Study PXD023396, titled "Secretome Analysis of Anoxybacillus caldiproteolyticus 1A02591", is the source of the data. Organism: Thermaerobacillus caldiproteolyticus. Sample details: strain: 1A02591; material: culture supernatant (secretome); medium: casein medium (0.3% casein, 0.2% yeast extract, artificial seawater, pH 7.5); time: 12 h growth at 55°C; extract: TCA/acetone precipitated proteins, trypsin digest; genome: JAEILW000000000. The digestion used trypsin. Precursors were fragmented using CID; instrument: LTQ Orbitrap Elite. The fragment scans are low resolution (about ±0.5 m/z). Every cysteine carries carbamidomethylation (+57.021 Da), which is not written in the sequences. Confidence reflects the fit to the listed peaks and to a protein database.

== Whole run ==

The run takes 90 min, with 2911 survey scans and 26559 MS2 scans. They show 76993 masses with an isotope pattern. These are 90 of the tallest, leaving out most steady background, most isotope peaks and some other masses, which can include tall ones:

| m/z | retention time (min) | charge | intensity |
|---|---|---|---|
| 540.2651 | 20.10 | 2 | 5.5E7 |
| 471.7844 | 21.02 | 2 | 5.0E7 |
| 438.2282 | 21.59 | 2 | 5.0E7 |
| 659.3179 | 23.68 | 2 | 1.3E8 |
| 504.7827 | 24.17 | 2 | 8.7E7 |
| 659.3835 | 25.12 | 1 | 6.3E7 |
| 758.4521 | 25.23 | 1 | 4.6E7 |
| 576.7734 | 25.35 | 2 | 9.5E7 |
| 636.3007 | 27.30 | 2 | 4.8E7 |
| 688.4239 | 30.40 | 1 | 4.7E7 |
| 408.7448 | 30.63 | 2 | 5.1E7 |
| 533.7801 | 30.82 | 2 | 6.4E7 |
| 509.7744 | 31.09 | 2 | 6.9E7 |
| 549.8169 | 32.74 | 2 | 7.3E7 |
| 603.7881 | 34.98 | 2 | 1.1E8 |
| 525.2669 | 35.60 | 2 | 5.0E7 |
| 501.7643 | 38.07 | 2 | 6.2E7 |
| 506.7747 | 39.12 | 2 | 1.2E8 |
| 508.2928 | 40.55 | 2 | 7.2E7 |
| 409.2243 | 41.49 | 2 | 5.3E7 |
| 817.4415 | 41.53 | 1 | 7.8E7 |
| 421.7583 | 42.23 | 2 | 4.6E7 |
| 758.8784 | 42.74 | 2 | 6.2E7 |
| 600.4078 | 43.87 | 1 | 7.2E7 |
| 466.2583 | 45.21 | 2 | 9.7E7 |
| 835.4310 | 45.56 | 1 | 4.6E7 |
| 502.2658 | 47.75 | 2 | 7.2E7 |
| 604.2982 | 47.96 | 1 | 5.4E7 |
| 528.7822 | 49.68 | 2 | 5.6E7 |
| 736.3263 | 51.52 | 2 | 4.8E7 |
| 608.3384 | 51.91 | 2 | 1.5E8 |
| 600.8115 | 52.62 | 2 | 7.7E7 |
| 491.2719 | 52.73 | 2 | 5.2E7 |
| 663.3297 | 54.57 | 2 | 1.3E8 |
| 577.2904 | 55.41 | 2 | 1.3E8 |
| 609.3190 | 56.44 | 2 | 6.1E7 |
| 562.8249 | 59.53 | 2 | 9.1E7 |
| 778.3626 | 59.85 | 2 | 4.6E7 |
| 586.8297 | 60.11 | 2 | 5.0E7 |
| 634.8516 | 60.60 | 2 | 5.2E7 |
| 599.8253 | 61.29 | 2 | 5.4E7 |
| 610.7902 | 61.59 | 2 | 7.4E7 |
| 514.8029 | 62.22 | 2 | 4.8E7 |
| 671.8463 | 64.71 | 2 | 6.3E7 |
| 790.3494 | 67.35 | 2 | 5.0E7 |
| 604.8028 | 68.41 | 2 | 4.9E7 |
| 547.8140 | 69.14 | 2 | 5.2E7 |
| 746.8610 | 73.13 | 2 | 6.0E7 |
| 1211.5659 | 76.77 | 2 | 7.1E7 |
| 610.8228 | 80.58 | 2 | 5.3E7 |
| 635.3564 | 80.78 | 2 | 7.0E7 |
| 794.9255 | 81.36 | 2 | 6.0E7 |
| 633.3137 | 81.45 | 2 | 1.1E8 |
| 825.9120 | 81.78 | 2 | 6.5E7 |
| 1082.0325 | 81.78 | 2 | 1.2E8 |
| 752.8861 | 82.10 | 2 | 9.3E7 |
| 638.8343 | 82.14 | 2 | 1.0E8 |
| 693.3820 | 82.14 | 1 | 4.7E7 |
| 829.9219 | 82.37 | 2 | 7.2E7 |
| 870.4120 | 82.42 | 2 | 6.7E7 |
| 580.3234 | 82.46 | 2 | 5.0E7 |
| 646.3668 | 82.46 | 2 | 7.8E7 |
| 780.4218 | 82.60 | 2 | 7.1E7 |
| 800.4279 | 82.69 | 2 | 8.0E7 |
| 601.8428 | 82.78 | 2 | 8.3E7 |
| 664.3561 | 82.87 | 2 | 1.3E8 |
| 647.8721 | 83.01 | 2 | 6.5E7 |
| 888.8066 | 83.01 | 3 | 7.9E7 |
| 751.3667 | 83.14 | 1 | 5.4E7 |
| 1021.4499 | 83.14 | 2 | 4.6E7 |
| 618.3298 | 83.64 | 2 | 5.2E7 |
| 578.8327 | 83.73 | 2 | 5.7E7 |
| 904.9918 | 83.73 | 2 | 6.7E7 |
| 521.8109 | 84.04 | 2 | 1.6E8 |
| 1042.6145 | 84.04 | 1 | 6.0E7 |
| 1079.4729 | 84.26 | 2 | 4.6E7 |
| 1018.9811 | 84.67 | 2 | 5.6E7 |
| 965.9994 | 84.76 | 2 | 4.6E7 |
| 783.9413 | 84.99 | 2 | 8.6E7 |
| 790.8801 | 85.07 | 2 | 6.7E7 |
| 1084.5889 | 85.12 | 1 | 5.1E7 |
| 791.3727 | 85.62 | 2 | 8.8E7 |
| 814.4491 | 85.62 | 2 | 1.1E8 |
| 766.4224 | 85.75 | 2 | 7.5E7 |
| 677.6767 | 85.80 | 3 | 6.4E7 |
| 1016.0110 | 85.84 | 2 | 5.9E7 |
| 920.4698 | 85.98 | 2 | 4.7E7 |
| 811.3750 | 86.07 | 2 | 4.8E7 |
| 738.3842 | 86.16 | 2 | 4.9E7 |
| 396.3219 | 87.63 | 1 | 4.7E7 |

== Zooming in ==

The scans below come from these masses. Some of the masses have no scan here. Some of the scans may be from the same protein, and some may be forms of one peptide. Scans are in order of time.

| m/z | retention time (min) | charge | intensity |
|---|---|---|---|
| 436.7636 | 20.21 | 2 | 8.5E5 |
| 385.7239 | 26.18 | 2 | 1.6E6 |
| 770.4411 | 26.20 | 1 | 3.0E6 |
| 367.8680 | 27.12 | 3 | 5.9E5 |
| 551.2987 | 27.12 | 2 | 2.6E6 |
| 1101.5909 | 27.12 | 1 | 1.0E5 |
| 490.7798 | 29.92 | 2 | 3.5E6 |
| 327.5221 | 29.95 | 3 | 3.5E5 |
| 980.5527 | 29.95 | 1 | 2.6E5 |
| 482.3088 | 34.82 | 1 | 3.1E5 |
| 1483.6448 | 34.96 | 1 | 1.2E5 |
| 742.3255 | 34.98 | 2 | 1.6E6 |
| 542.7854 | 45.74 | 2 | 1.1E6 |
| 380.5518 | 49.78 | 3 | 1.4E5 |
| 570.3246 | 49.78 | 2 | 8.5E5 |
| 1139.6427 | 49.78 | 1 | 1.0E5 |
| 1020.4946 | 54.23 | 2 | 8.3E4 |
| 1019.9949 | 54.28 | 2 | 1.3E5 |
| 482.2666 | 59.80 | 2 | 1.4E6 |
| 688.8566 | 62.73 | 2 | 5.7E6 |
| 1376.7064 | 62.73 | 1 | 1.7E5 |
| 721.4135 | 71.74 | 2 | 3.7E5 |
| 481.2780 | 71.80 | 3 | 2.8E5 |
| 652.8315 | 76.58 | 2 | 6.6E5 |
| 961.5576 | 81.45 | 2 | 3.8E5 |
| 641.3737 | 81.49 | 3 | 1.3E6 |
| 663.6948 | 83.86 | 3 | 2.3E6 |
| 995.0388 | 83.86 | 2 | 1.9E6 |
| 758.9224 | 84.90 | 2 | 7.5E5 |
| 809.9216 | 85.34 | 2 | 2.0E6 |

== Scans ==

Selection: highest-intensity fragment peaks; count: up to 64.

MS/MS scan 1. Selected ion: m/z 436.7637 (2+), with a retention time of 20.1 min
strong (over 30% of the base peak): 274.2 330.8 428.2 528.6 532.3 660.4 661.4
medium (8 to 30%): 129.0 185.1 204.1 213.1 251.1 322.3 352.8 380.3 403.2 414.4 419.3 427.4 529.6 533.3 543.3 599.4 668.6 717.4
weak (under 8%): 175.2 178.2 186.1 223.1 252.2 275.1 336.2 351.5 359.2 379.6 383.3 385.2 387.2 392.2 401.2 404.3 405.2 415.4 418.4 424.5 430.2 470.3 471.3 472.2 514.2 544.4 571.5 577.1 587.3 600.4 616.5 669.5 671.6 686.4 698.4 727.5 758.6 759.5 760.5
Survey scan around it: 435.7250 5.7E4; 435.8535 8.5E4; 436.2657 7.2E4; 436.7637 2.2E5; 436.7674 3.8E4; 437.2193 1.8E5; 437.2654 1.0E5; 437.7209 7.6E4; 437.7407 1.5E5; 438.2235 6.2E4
Best candidate: LVKEEVR [very high]
Peaks accounted for:
175.2: y1+
274.2: y2+
403.2: y3+
532.3: y4+
660.4: y5+
330.8: y5++
759.5: y6+
380.3: y6++
213.1: b2+
470.3: b4+
599.4: b5+
698.4: b6+
385.2: y3-H2O+
514.2: y4-H2O+
185.1: a2+
428.2: parent-H2O++
404.3: y3+ isotope
533.3: y4+ isotope
600.4: b5+ isotope
661.4: y5+ isotope

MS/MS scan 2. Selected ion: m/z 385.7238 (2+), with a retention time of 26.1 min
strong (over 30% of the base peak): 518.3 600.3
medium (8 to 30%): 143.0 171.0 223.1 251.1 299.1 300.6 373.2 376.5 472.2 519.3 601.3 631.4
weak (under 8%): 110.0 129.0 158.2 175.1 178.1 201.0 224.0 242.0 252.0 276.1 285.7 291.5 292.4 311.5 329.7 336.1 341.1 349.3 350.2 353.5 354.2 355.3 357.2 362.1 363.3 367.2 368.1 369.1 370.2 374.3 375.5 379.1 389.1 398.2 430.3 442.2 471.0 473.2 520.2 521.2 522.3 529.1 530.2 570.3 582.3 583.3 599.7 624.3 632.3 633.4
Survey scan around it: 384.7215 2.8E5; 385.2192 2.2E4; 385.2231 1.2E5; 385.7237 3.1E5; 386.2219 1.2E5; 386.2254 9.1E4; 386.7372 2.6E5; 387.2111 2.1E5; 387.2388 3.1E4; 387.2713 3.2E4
Best candidate: AVQVPEK [very high]
Peaks accounted for:
373.2: y3+
472.2: y4+
600.3: y5+
300.6: y5++
350.2: y6++
171.0: b2+
299.1: b3+
398.2: b4+
583.3: y5-NH3+
143.0: a2+
376.5: parent-H2O++
374.3: y3+ isotope
473.2: y4+ isotope
601.3: y5+ isotope

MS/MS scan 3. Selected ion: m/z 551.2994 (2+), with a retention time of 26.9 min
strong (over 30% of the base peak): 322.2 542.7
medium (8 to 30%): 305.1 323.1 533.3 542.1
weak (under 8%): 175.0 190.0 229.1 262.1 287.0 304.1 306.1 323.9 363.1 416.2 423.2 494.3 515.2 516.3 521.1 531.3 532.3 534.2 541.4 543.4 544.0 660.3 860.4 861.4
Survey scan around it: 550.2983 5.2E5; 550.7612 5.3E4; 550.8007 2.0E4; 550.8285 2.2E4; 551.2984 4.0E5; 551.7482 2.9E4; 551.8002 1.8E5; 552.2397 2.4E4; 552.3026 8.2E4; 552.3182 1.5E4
Best candidate: QLAEEDIKR [high]
Peaks accounted for:
175.0: y1+
860.4: y7+
542.1: parent-H2O++
861.4: y7+ isotope

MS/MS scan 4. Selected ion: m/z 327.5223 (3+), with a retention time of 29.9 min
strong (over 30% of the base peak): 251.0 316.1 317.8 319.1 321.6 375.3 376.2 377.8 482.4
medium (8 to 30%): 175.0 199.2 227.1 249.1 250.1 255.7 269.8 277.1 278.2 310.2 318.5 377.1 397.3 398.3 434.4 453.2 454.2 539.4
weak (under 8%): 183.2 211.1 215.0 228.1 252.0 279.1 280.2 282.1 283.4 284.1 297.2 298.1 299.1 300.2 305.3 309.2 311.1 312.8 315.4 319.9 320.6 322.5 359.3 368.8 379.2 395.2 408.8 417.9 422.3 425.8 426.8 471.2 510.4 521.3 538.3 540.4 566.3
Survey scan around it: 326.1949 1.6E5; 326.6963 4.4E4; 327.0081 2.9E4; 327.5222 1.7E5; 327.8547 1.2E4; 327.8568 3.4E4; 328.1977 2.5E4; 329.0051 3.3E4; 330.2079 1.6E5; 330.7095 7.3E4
Best candidate: QVNEILHK [very high]
Peaks accounted for:
397.3: y3+
199.2: y3++
510.4: y4+
255.7: y4++
471.2: b4+
453.2: b4-H2O+
227.1: b4-H2O++
321.6: parent-H2O+++
398.3: y3+ isotope
454.2: b4-H2O+ isotope

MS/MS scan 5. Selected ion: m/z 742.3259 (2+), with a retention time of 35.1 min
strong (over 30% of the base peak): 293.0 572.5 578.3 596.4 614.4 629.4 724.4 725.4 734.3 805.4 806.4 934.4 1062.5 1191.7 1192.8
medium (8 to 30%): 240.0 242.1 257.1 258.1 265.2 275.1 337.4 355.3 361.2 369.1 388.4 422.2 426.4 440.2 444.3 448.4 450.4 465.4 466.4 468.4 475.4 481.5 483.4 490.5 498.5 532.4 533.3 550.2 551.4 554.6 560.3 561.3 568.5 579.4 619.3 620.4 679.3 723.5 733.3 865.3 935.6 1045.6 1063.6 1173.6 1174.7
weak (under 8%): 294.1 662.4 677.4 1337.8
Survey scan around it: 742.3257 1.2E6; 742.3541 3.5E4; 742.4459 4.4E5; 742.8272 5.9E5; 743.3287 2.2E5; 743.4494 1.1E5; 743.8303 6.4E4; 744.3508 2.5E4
Best candidate: YEEQEADEETLK [very high]
Peaks accounted for:
361.2: y3+
619.3: y5+
734.3: y6+
805.4: y7+
934.4: y8+
1062.5: y9+
1191.7: y10+
596.4: y10++
293.0: b2+
422.2: b3+
550.2: b4+
679.3: b5+
865.3: b7+
1337.8: b11+
275.1: b2-H2O+
533.3: b4-NH3+
662.4: b5-NH3+
265.2: a2+
620.4: y5+ isotope
806.4: y7+ isotope
935.6: y8+ isotope
1063.6: y9+ isotope
1192.8: y10+ isotope

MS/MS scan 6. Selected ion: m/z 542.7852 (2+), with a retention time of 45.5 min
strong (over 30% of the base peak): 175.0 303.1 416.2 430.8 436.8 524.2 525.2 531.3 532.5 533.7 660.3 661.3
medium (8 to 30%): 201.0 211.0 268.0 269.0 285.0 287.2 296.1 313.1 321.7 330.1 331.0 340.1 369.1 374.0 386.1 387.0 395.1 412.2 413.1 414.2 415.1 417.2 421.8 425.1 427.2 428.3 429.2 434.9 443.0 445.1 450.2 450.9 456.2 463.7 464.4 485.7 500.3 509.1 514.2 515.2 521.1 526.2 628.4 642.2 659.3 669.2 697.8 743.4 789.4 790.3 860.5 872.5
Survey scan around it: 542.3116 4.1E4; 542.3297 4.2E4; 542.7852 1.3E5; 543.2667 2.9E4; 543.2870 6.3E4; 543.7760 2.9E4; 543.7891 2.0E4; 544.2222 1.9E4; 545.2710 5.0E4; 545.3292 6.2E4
Best candidate: (pyro)-QLAEEDIKR [very high]
Peaks accounted for:
175.0: y1+
303.1: y2+
416.2: y3+
531.3: y4+
660.3: y5+
789.4: y6+
395.1: y6++
860.5: y7+
430.8: y7++
296.1: b3+
425.1: b4+
669.2: b6+
514.2: y4-NH3+
642.2: y5-H2O+
268.0: a3+
533.7: parent-H2O++
417.2: y3+ isotope
661.3: y5+ isotope
790.3: y6+ isotope

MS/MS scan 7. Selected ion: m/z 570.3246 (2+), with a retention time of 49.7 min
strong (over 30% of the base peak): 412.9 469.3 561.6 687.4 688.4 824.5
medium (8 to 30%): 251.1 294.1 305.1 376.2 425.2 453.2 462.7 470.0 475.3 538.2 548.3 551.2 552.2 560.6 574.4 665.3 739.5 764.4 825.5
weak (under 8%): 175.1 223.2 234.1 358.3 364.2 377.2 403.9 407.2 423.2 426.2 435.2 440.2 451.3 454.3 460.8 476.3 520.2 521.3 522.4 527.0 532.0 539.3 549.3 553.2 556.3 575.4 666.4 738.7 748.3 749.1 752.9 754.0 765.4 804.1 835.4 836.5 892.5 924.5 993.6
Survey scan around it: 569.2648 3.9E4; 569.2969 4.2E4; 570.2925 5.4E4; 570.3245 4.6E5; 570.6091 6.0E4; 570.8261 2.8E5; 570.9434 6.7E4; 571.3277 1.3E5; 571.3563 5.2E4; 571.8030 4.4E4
Best candidate: SDIHLVVAGTK [very high]
Peaks accounted for:
305.1: y3+
376.2: y4+
475.3: y5+
574.4: y6+
687.4: y7+
824.5: y8+
412.9: y8++
469.3: y9++
453.2: b4+
665.3: b6+
764.4: b7+
835.4: b8+
892.5: b9+
993.6: b10+
556.3: y6-H2O+
435.2: b4-H2O+
548.3: b5-H2O+
175.1: a2+
425.2: a4+
561.6: parent-H2O++
377.2: y4+ isotope
454.3: b4+ isotope
476.3: y5+ isotope
575.4: y6+ isotope
666.4: b6+ isotope
688.4: y7+ isotope
765.4: b7+ isotope
825.5: y8+ isotope
836.5: b8+ isotope

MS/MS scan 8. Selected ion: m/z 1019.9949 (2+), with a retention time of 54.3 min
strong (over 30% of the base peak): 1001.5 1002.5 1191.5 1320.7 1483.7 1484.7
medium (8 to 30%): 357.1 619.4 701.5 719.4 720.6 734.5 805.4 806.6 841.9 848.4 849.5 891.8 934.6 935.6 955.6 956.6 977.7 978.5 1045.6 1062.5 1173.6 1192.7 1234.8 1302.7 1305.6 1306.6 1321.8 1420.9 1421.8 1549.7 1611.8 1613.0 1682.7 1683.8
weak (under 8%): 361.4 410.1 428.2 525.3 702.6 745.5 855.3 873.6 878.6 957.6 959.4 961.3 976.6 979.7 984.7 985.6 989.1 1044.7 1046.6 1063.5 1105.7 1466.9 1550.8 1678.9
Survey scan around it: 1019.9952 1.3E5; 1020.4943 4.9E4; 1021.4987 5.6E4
Against scan 5, this peptide measures about 555.34 Da heavier. Recurring here: scan 5's y3+, y5+, y6+, y7+, y8+, y9+ and y10+. Moved by the same mass: scan 5's b2+ to 848.4 (b8+ here), b3+ to 977.7 (b9+ here), b4+ to 1105.7 (b10+ here), b5+ to 1234.8 (b11+ here), b7+ to 1420.9 (b13+ here).
Best candidate: ASVVAKYEEQEADEETLK [very high]
Peaks accounted for:
361.4: y3+
619.4: y5+
734.5: y6+
805.4: y7+
934.6: y8+
1062.5: y9+
1191.5: y10+
1320.7: y11+
1483.7: y12+
1611.8: y13+
806.6: y13++
1682.7: y14+
841.9: y14++
891.8: y15++
984.7: y17++
357.1: b4+
428.2: b5+
719.4: b7+
848.4: b8+
977.7: b9+
1105.7: b10+
1234.8: b11+
1305.6: b12+
1420.9: b13+
1549.7: b14+
1678.9: b15+
1044.7: y9-H2O+
1045.6: y9-NH3+
1173.6: y10-H2O+
1466.9: y12-NH3+
410.1: b5-H2O+
701.5: b7-H2O+
959.4: b9-H2O+
849.5: b8+ isotope
935.6: y8+ isotope
978.5: b9+ isotope
1046.6: y9-NH3+ isotope
1063.5: y9+ isotope
1192.7: y10+ isotope
1306.6: b12+ isotope
1321.8: y11+ isotope
1421.8: b13+ isotope
1484.7: y12+ isotope
1550.8: b14+ isotope
1613.0: y13+ isotope
1683.8: y14+ isotope

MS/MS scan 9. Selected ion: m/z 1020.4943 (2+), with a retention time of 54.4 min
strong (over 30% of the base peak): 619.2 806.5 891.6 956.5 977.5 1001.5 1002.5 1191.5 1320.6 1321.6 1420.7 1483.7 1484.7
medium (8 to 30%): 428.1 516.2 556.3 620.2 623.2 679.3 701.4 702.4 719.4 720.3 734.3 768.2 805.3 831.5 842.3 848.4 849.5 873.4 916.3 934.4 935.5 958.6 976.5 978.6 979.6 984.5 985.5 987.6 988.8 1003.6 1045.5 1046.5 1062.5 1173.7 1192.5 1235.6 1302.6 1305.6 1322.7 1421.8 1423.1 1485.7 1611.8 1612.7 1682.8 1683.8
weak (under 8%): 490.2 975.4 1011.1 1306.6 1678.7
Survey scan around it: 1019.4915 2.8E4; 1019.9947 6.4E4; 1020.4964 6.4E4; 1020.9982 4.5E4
Best candidate: ASVVAKYEEQEADEETLK at M+1 [very high]
Peaks accounted for:
490.2: y4+
619.2: y5+
734.3: y6+
805.3: y7+
934.4: y8+
1062.5: y9+
1191.5: y10+
1320.6: y11+
1483.7: y12+
1611.8: y13+
806.5: y13++
1682.8: y14+
891.6: y15++
984.5: y17++
428.1: b5+
556.3: b6+
719.4: b7+
848.4: b8+
977.5: b9+
1305.6: b12+
1420.7: b13+
1678.7: b15+
916.3: y8-H2O+
1045.5: y9-NH3+
1302.6: y11-H2O+
975.4: y17-H2O++
701.4: b7-H2O+
1011.1: parent-H2O++
620.2: y5+ isotope
720.3: b7+ isotope
849.5: b8+ isotope
935.5: y8+ isotope
978.6: b9+ isotope
1046.5: y9-NH3+ isotope
1192.5: y10+ isotope
1306.6: b12+ isotope
1321.6: y11+ isotope
1421.8: b13+ isotope
1484.7: y12+ isotope
1612.7: y13+ isotope
1683.8: y14+ isotope

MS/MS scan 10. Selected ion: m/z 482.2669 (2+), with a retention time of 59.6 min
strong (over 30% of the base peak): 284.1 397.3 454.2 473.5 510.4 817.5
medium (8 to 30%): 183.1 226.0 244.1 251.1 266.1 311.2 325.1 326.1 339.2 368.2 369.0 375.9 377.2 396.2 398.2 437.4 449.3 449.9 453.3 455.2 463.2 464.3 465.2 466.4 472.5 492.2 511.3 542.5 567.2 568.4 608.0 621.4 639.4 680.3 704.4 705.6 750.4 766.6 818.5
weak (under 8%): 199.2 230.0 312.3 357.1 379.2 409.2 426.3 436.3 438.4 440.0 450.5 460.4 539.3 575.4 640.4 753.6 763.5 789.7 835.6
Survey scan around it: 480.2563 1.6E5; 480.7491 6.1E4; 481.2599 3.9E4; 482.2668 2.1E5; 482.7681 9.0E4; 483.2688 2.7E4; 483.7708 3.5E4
Relative to scan 4, this peptide measures about 17.03 Da lighter. The peaks in common include that scan's y3+ and y4+. Shifted by that mass: scan 4's b4+ to 454.2.
Best candidate: (pyro)-QVNEILHK [very high]
Peaks accounted for:
284.1: y2+
397.3: y3+
510.4: y4+
639.4: y5+
753.6: y6+
377.2: y6++
325.1: b3+
454.2: b4+
567.2: b5+
680.3: b6+
817.5: b7+
379.2: y3-H2O+
621.4: y5-H2O+
436.3: b4-H2O+
183.1: a2+
539.3: a5+
473.5: parent-H2O++
398.2: y3+ isotope
455.2: b4+ isotope
511.3: y4+ isotope
568.4: b5+ isotope
640.4: y5+ isotope
818.5: b7+ isotope

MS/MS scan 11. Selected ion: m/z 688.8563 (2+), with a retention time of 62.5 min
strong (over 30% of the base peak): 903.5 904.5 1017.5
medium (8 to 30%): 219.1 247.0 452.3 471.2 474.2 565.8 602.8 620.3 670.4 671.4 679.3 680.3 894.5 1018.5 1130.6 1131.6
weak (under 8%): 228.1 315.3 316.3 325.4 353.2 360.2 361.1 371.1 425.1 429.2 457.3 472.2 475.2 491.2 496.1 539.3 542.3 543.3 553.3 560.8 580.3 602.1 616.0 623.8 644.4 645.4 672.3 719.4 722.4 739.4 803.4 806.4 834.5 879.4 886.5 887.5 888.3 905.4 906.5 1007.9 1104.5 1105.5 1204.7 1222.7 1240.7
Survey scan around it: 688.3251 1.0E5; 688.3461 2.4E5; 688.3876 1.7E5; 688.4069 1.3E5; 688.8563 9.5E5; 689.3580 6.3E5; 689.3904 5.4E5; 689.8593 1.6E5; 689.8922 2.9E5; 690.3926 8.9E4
Best candidate: FVINPSVEQSEK [very high]
Peaks accounted for:
491.2: y4+
620.3: y5+
719.4: y6+
806.4: y7+
903.5: y8+
452.3: y8++
1017.5: y9+
1130.6: y10+
565.8: y10++
247.0: b2+
360.2: b3+
474.2: b4+
886.5: b8+
457.3: b4-NH3+
553.3: b5-H2O+
739.4: b7-H2O+
219.1: a2+
475.2: b4+ isotope
904.5: y8+ isotope
1018.5: y9+ isotope
1131.6: y10+ isotope

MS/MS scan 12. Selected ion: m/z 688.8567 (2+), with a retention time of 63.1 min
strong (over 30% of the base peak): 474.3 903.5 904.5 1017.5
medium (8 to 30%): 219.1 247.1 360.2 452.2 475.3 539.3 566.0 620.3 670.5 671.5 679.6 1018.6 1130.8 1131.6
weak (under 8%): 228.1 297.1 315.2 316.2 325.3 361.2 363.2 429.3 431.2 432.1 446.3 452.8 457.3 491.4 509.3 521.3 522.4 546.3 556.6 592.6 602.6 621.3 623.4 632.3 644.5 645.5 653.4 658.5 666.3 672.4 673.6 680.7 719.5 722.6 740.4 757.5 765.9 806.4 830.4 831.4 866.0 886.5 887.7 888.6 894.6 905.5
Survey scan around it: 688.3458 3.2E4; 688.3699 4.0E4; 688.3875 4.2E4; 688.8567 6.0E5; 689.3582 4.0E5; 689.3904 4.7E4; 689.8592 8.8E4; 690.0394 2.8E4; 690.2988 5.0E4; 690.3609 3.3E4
Same precursor as scan 11. Shared peaks include scan 11's y5+, y6+, y7+, y8+, y8++, y9+, y10+ and y10++.
Best candidate: FVINPSVEQSEK [very high]
Peaks accounted for:
363.2: y3+
620.3: y5+
719.5: y6+
806.4: y7+
903.5: y8+
452.2: y8++
1017.5: y9+
509.3: y9++
1130.8: y10+
566.0: y10++
247.1: b2+
360.2: b3+
474.3: b4+
658.5: b6+
757.5: b7+
886.5: b8+
457.3: b4-NH3+
740.4: b7-NH3+
219.1: a2+
446.3: a4+
679.6: parent-H2O++
475.3: b4+ isotope
621.3: y5+ isotope
904.5: y8+ isotope
1018.6: y9+ isotope
1131.6: y10+ isotope

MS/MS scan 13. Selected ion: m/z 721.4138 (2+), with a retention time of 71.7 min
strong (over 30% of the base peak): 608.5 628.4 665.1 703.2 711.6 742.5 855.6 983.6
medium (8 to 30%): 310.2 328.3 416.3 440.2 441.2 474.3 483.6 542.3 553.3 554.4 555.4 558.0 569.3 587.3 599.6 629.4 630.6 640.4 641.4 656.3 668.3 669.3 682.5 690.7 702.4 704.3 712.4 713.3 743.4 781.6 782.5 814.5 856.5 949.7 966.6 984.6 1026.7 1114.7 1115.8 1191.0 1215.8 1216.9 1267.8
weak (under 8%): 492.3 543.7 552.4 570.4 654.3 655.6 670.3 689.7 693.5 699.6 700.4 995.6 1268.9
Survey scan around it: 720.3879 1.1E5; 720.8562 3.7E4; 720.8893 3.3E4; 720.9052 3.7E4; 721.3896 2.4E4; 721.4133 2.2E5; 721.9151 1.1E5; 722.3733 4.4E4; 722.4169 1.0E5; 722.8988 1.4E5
Best candidate: ILTMQINPDKIR [very high]
Peaks accounted for:
416.3: y3+
628.4: y5+
742.5: y6+
855.6: y7+
983.6: y8+
492.3: y8++
1114.7: y9+
558.0: y9++
1215.8: y10+
608.5: y10++
665.1: y11++
328.3: b3+
587.3: b5+
700.4: b6+
814.5: b7+
1026.7: b9+
1267.8: b11+
966.6: y8-NH3+
310.2: b3-H2O+
441.2: b4-H2O+
569.3: b5-H2O+
629.4: y5+ isotope
743.4: y6+ isotope
856.5: y7+ isotope
984.6: y8+ isotope
1115.8: y9+ isotope
1216.9: y10+ isotope
1268.9: b11+ isotope

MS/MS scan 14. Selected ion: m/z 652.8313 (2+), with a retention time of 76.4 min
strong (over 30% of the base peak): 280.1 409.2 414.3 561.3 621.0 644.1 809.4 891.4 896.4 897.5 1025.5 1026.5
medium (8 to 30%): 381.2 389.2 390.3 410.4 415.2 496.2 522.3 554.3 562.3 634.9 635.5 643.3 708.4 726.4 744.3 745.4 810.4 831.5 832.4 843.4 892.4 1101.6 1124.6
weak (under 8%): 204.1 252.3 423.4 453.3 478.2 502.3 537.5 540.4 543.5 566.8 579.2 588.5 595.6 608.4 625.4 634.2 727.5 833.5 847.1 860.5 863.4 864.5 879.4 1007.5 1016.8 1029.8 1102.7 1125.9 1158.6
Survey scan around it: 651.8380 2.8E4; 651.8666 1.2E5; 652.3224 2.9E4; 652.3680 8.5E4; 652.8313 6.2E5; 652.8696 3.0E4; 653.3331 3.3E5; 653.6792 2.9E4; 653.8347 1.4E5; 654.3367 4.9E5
Best candidate: no peptide assigned

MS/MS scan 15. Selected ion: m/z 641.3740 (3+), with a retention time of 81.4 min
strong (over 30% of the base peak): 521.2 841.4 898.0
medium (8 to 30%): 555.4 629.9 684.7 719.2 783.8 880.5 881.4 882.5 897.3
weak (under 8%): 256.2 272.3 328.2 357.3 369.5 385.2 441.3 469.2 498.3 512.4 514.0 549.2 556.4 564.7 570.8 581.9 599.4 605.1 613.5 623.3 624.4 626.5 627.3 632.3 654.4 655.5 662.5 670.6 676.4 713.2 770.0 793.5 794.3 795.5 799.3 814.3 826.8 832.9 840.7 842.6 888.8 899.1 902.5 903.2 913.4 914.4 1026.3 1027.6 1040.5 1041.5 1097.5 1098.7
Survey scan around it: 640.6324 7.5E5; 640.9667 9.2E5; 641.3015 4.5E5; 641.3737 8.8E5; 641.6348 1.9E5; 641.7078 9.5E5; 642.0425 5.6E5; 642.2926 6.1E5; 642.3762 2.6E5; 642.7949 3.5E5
Best candidate: KIDEIRPLSSEVGLLPR [very high]
Peaks accounted for:
272.3: y2+
385.2: y3+
498.3: y4+
555.4: y5+
654.4: y6+
662.5: y12++
719.2: y13++
783.8: y14++
841.4: y15++
898.0: y16++
357.3: b3+
599.4: b5+
684.7: b12++
556.4: y5+ isotope
655.5: y6+ isotope

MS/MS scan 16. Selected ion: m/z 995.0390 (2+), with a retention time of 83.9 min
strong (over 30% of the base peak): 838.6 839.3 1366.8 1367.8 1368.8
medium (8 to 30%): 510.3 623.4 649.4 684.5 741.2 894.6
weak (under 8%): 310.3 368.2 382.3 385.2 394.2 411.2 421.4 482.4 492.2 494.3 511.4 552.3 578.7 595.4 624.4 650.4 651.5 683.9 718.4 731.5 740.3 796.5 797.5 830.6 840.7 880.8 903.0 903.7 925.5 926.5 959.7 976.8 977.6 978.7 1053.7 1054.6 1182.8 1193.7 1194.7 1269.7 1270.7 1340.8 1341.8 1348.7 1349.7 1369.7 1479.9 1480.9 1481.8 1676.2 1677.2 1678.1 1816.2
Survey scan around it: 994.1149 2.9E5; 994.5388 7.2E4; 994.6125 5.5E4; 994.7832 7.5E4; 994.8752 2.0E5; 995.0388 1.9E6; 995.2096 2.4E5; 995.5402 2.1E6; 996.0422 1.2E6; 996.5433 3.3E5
Best candidate: ALEPVIPSEKEFPYTIR [very high]
Peaks accounted for:
552.3: y4+
649.4: y5+
796.5: y6+
925.5: y7+
1053.7: y8+
1269.7: y10+
1366.8: y11+
683.9: y11++
1479.9: y12+
838.6: y14++
903.0: y15++
411.2: b4+
510.3: b5+
623.4: b6+
1193.7: b11+
1340.8: b12+
1348.7: y11-H2O+
1349.7: y11-NH3+
482.4: a5+
595.4: a6+
511.4: b5+ isotope
624.4: b6+ isotope
650.4: y5+ isotope
797.5: y6+ isotope
926.5: y7+ isotope
1054.6: y8+ isotope
1194.7: b11+ isotope
1270.7: y10+ isotope
1367.8: y11+ isotope
1480.9: y12+ isotope

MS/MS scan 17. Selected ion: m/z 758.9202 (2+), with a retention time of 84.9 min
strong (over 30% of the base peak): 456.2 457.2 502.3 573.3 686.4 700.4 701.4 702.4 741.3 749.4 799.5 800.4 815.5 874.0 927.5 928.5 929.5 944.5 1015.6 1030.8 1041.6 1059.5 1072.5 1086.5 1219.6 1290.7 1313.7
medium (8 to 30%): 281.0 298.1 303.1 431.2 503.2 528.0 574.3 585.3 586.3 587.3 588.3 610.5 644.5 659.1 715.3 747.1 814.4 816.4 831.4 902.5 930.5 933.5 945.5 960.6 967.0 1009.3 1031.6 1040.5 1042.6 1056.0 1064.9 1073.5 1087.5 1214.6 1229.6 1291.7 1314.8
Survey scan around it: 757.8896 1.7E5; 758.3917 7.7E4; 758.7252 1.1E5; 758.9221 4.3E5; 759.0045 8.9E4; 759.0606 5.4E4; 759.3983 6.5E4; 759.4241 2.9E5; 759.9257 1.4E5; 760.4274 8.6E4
Best candidate: LIAFQEEIAAQVGK [very high]
Peaks accounted for:
303.1: y3+
431.2: y4+
502.3: y5+
686.4: y7+
815.5: y8+
944.5: y9+
1072.5: y10+
1219.6: y11+
610.5: y11++
1290.7: y12+
298.1: b3+
831.4: b7+
1015.6: b9+
1086.5: b10+
1214.6: b11+
1313.7: b12+
528.0: y10-H2O++
814.4: b7-NH3+
573.3: y6+ or b5+
503.2: y5+ isotope
816.4: y8+ isotope
945.5: y9+ isotope
1073.5: y10+ isotope
1087.5: b10+ isotope
1291.7: y12+ isotope
1314.8: b12+ isotope

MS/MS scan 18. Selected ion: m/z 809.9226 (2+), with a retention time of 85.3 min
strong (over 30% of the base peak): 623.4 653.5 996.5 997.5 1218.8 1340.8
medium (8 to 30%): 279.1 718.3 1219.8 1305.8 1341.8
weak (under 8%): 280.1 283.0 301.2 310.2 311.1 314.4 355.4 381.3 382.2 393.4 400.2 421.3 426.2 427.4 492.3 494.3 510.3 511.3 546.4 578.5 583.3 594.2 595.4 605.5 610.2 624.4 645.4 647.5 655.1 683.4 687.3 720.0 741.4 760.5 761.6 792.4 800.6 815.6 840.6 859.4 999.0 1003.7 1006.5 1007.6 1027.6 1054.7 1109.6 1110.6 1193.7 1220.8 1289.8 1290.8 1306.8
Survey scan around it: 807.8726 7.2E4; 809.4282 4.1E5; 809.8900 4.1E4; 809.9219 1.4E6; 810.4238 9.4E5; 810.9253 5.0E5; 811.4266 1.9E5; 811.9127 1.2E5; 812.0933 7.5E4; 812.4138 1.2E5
Compared with scan 16, this peptide measures about 370.23 Da lighter. Recurring here: scan 16's b5+, b6+, b11+ and b12+. Moved by the same mass: that scan's y5+ to 279.1 (y2+ here), y6+ to 426.2 (y3+ here), y8+ to 683.4 (y5+ here), y11+ to 996.5 (y8+ here), y12+ to 1109.6 (y9+ here).
Best candidate: ALEPVIPSEKEFPY [very high]
Peaks accounted for:
279.1: y2+
426.2: y3+
683.4: y5+
996.5: y8+
1109.6: y9+
1305.8: y11+
653.5: y11++
718.3: y12++
314.4: b3+
510.3: b5+
623.4: b6+
1193.7: b11+
1340.8: b12+
492.3: b5-H2O+
605.5: b6-H2O+
595.4: a6+
511.3: b5+ isotope
624.4: b6+ isotope
997.5: y8+ isotope
1110.6: y9+ isotope
1306.8: y11+ isotope
1341.8: b12+ isotope

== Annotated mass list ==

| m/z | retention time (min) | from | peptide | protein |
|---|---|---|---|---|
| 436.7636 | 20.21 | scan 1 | LVKEEVR | pnp |
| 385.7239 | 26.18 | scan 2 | AVQVPEK | pnp |
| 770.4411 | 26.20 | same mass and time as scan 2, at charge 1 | AVQVPEK | pnp |
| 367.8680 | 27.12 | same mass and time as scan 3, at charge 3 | QLAEEDIKR | pnp |
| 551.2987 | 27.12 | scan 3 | QLAEEDIKR | pnp |
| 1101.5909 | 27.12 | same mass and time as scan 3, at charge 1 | QLAEEDIKR | pnp |
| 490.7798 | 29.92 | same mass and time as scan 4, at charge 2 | QVNEILHK | pnp |
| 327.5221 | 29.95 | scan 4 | QVNEILHK | pnp |
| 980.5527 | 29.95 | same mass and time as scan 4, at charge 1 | QVNEILHK | pnp |
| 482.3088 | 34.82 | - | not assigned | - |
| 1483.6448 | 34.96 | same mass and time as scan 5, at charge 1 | YEEQEADEETLK | pnp |
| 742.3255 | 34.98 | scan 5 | YEEQEADEETLK | pnp |
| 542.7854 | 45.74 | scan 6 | (pyro)-QLAEEDIKR | pnp |
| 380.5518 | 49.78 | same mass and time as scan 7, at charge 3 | SDIHLVVAGTK | pnp |
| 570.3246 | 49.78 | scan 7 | SDIHLVVAGTK | pnp |
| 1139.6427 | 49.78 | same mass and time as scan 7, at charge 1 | SDIHLVVAGTK | pnp |
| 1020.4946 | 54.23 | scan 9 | ASVVAKYEEQEADEETLK at M+1 | pnp |
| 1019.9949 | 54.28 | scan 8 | ASVVAKYEEQEADEETLK | pnp |
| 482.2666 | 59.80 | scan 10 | (pyro)-QVNEILHK | pnp |
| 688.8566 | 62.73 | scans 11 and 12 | FVINPSVEQSEK | pnp |
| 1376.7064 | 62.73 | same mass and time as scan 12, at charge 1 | FVINPSVEQSEK | pnp |
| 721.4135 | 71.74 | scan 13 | ILTMQINPDKIR | pnp |
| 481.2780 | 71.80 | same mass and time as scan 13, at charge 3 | ILTMQINPDKIR | pnp |
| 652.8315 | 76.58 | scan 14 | not assigned | - |
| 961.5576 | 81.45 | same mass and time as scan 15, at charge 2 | KIDEIRPLSSEVGLLPR | pnp |
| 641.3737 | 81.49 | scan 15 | KIDEIRPLSSEVGLLPR | pnp |
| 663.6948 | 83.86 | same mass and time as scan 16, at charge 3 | ALEPVIPSEKEFPYTIR | pnp |
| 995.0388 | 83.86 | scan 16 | ALEPVIPSEKEFPYTIR | pnp |
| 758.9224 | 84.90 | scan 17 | LIAFQEEIAAQVGK | pnp |
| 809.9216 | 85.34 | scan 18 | ALEPVIPSEKEFPY | pnp |

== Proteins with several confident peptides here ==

- Scans 1, 2, 3, 4, 5, 6, 7, 8, 9, 10, 11, 12, 13, 15, 16, 17 and 18: 13 peptides of Polyribonucleotide nucleotidyltransferase (pnp, A0A7V9Z4M6, Thermaerobacillus caldiproteolyticus). These scans cover residues 161-183, 215-228, 248-263, 275-307, 321-337, 411-427 and 556-567 of its 705 residues.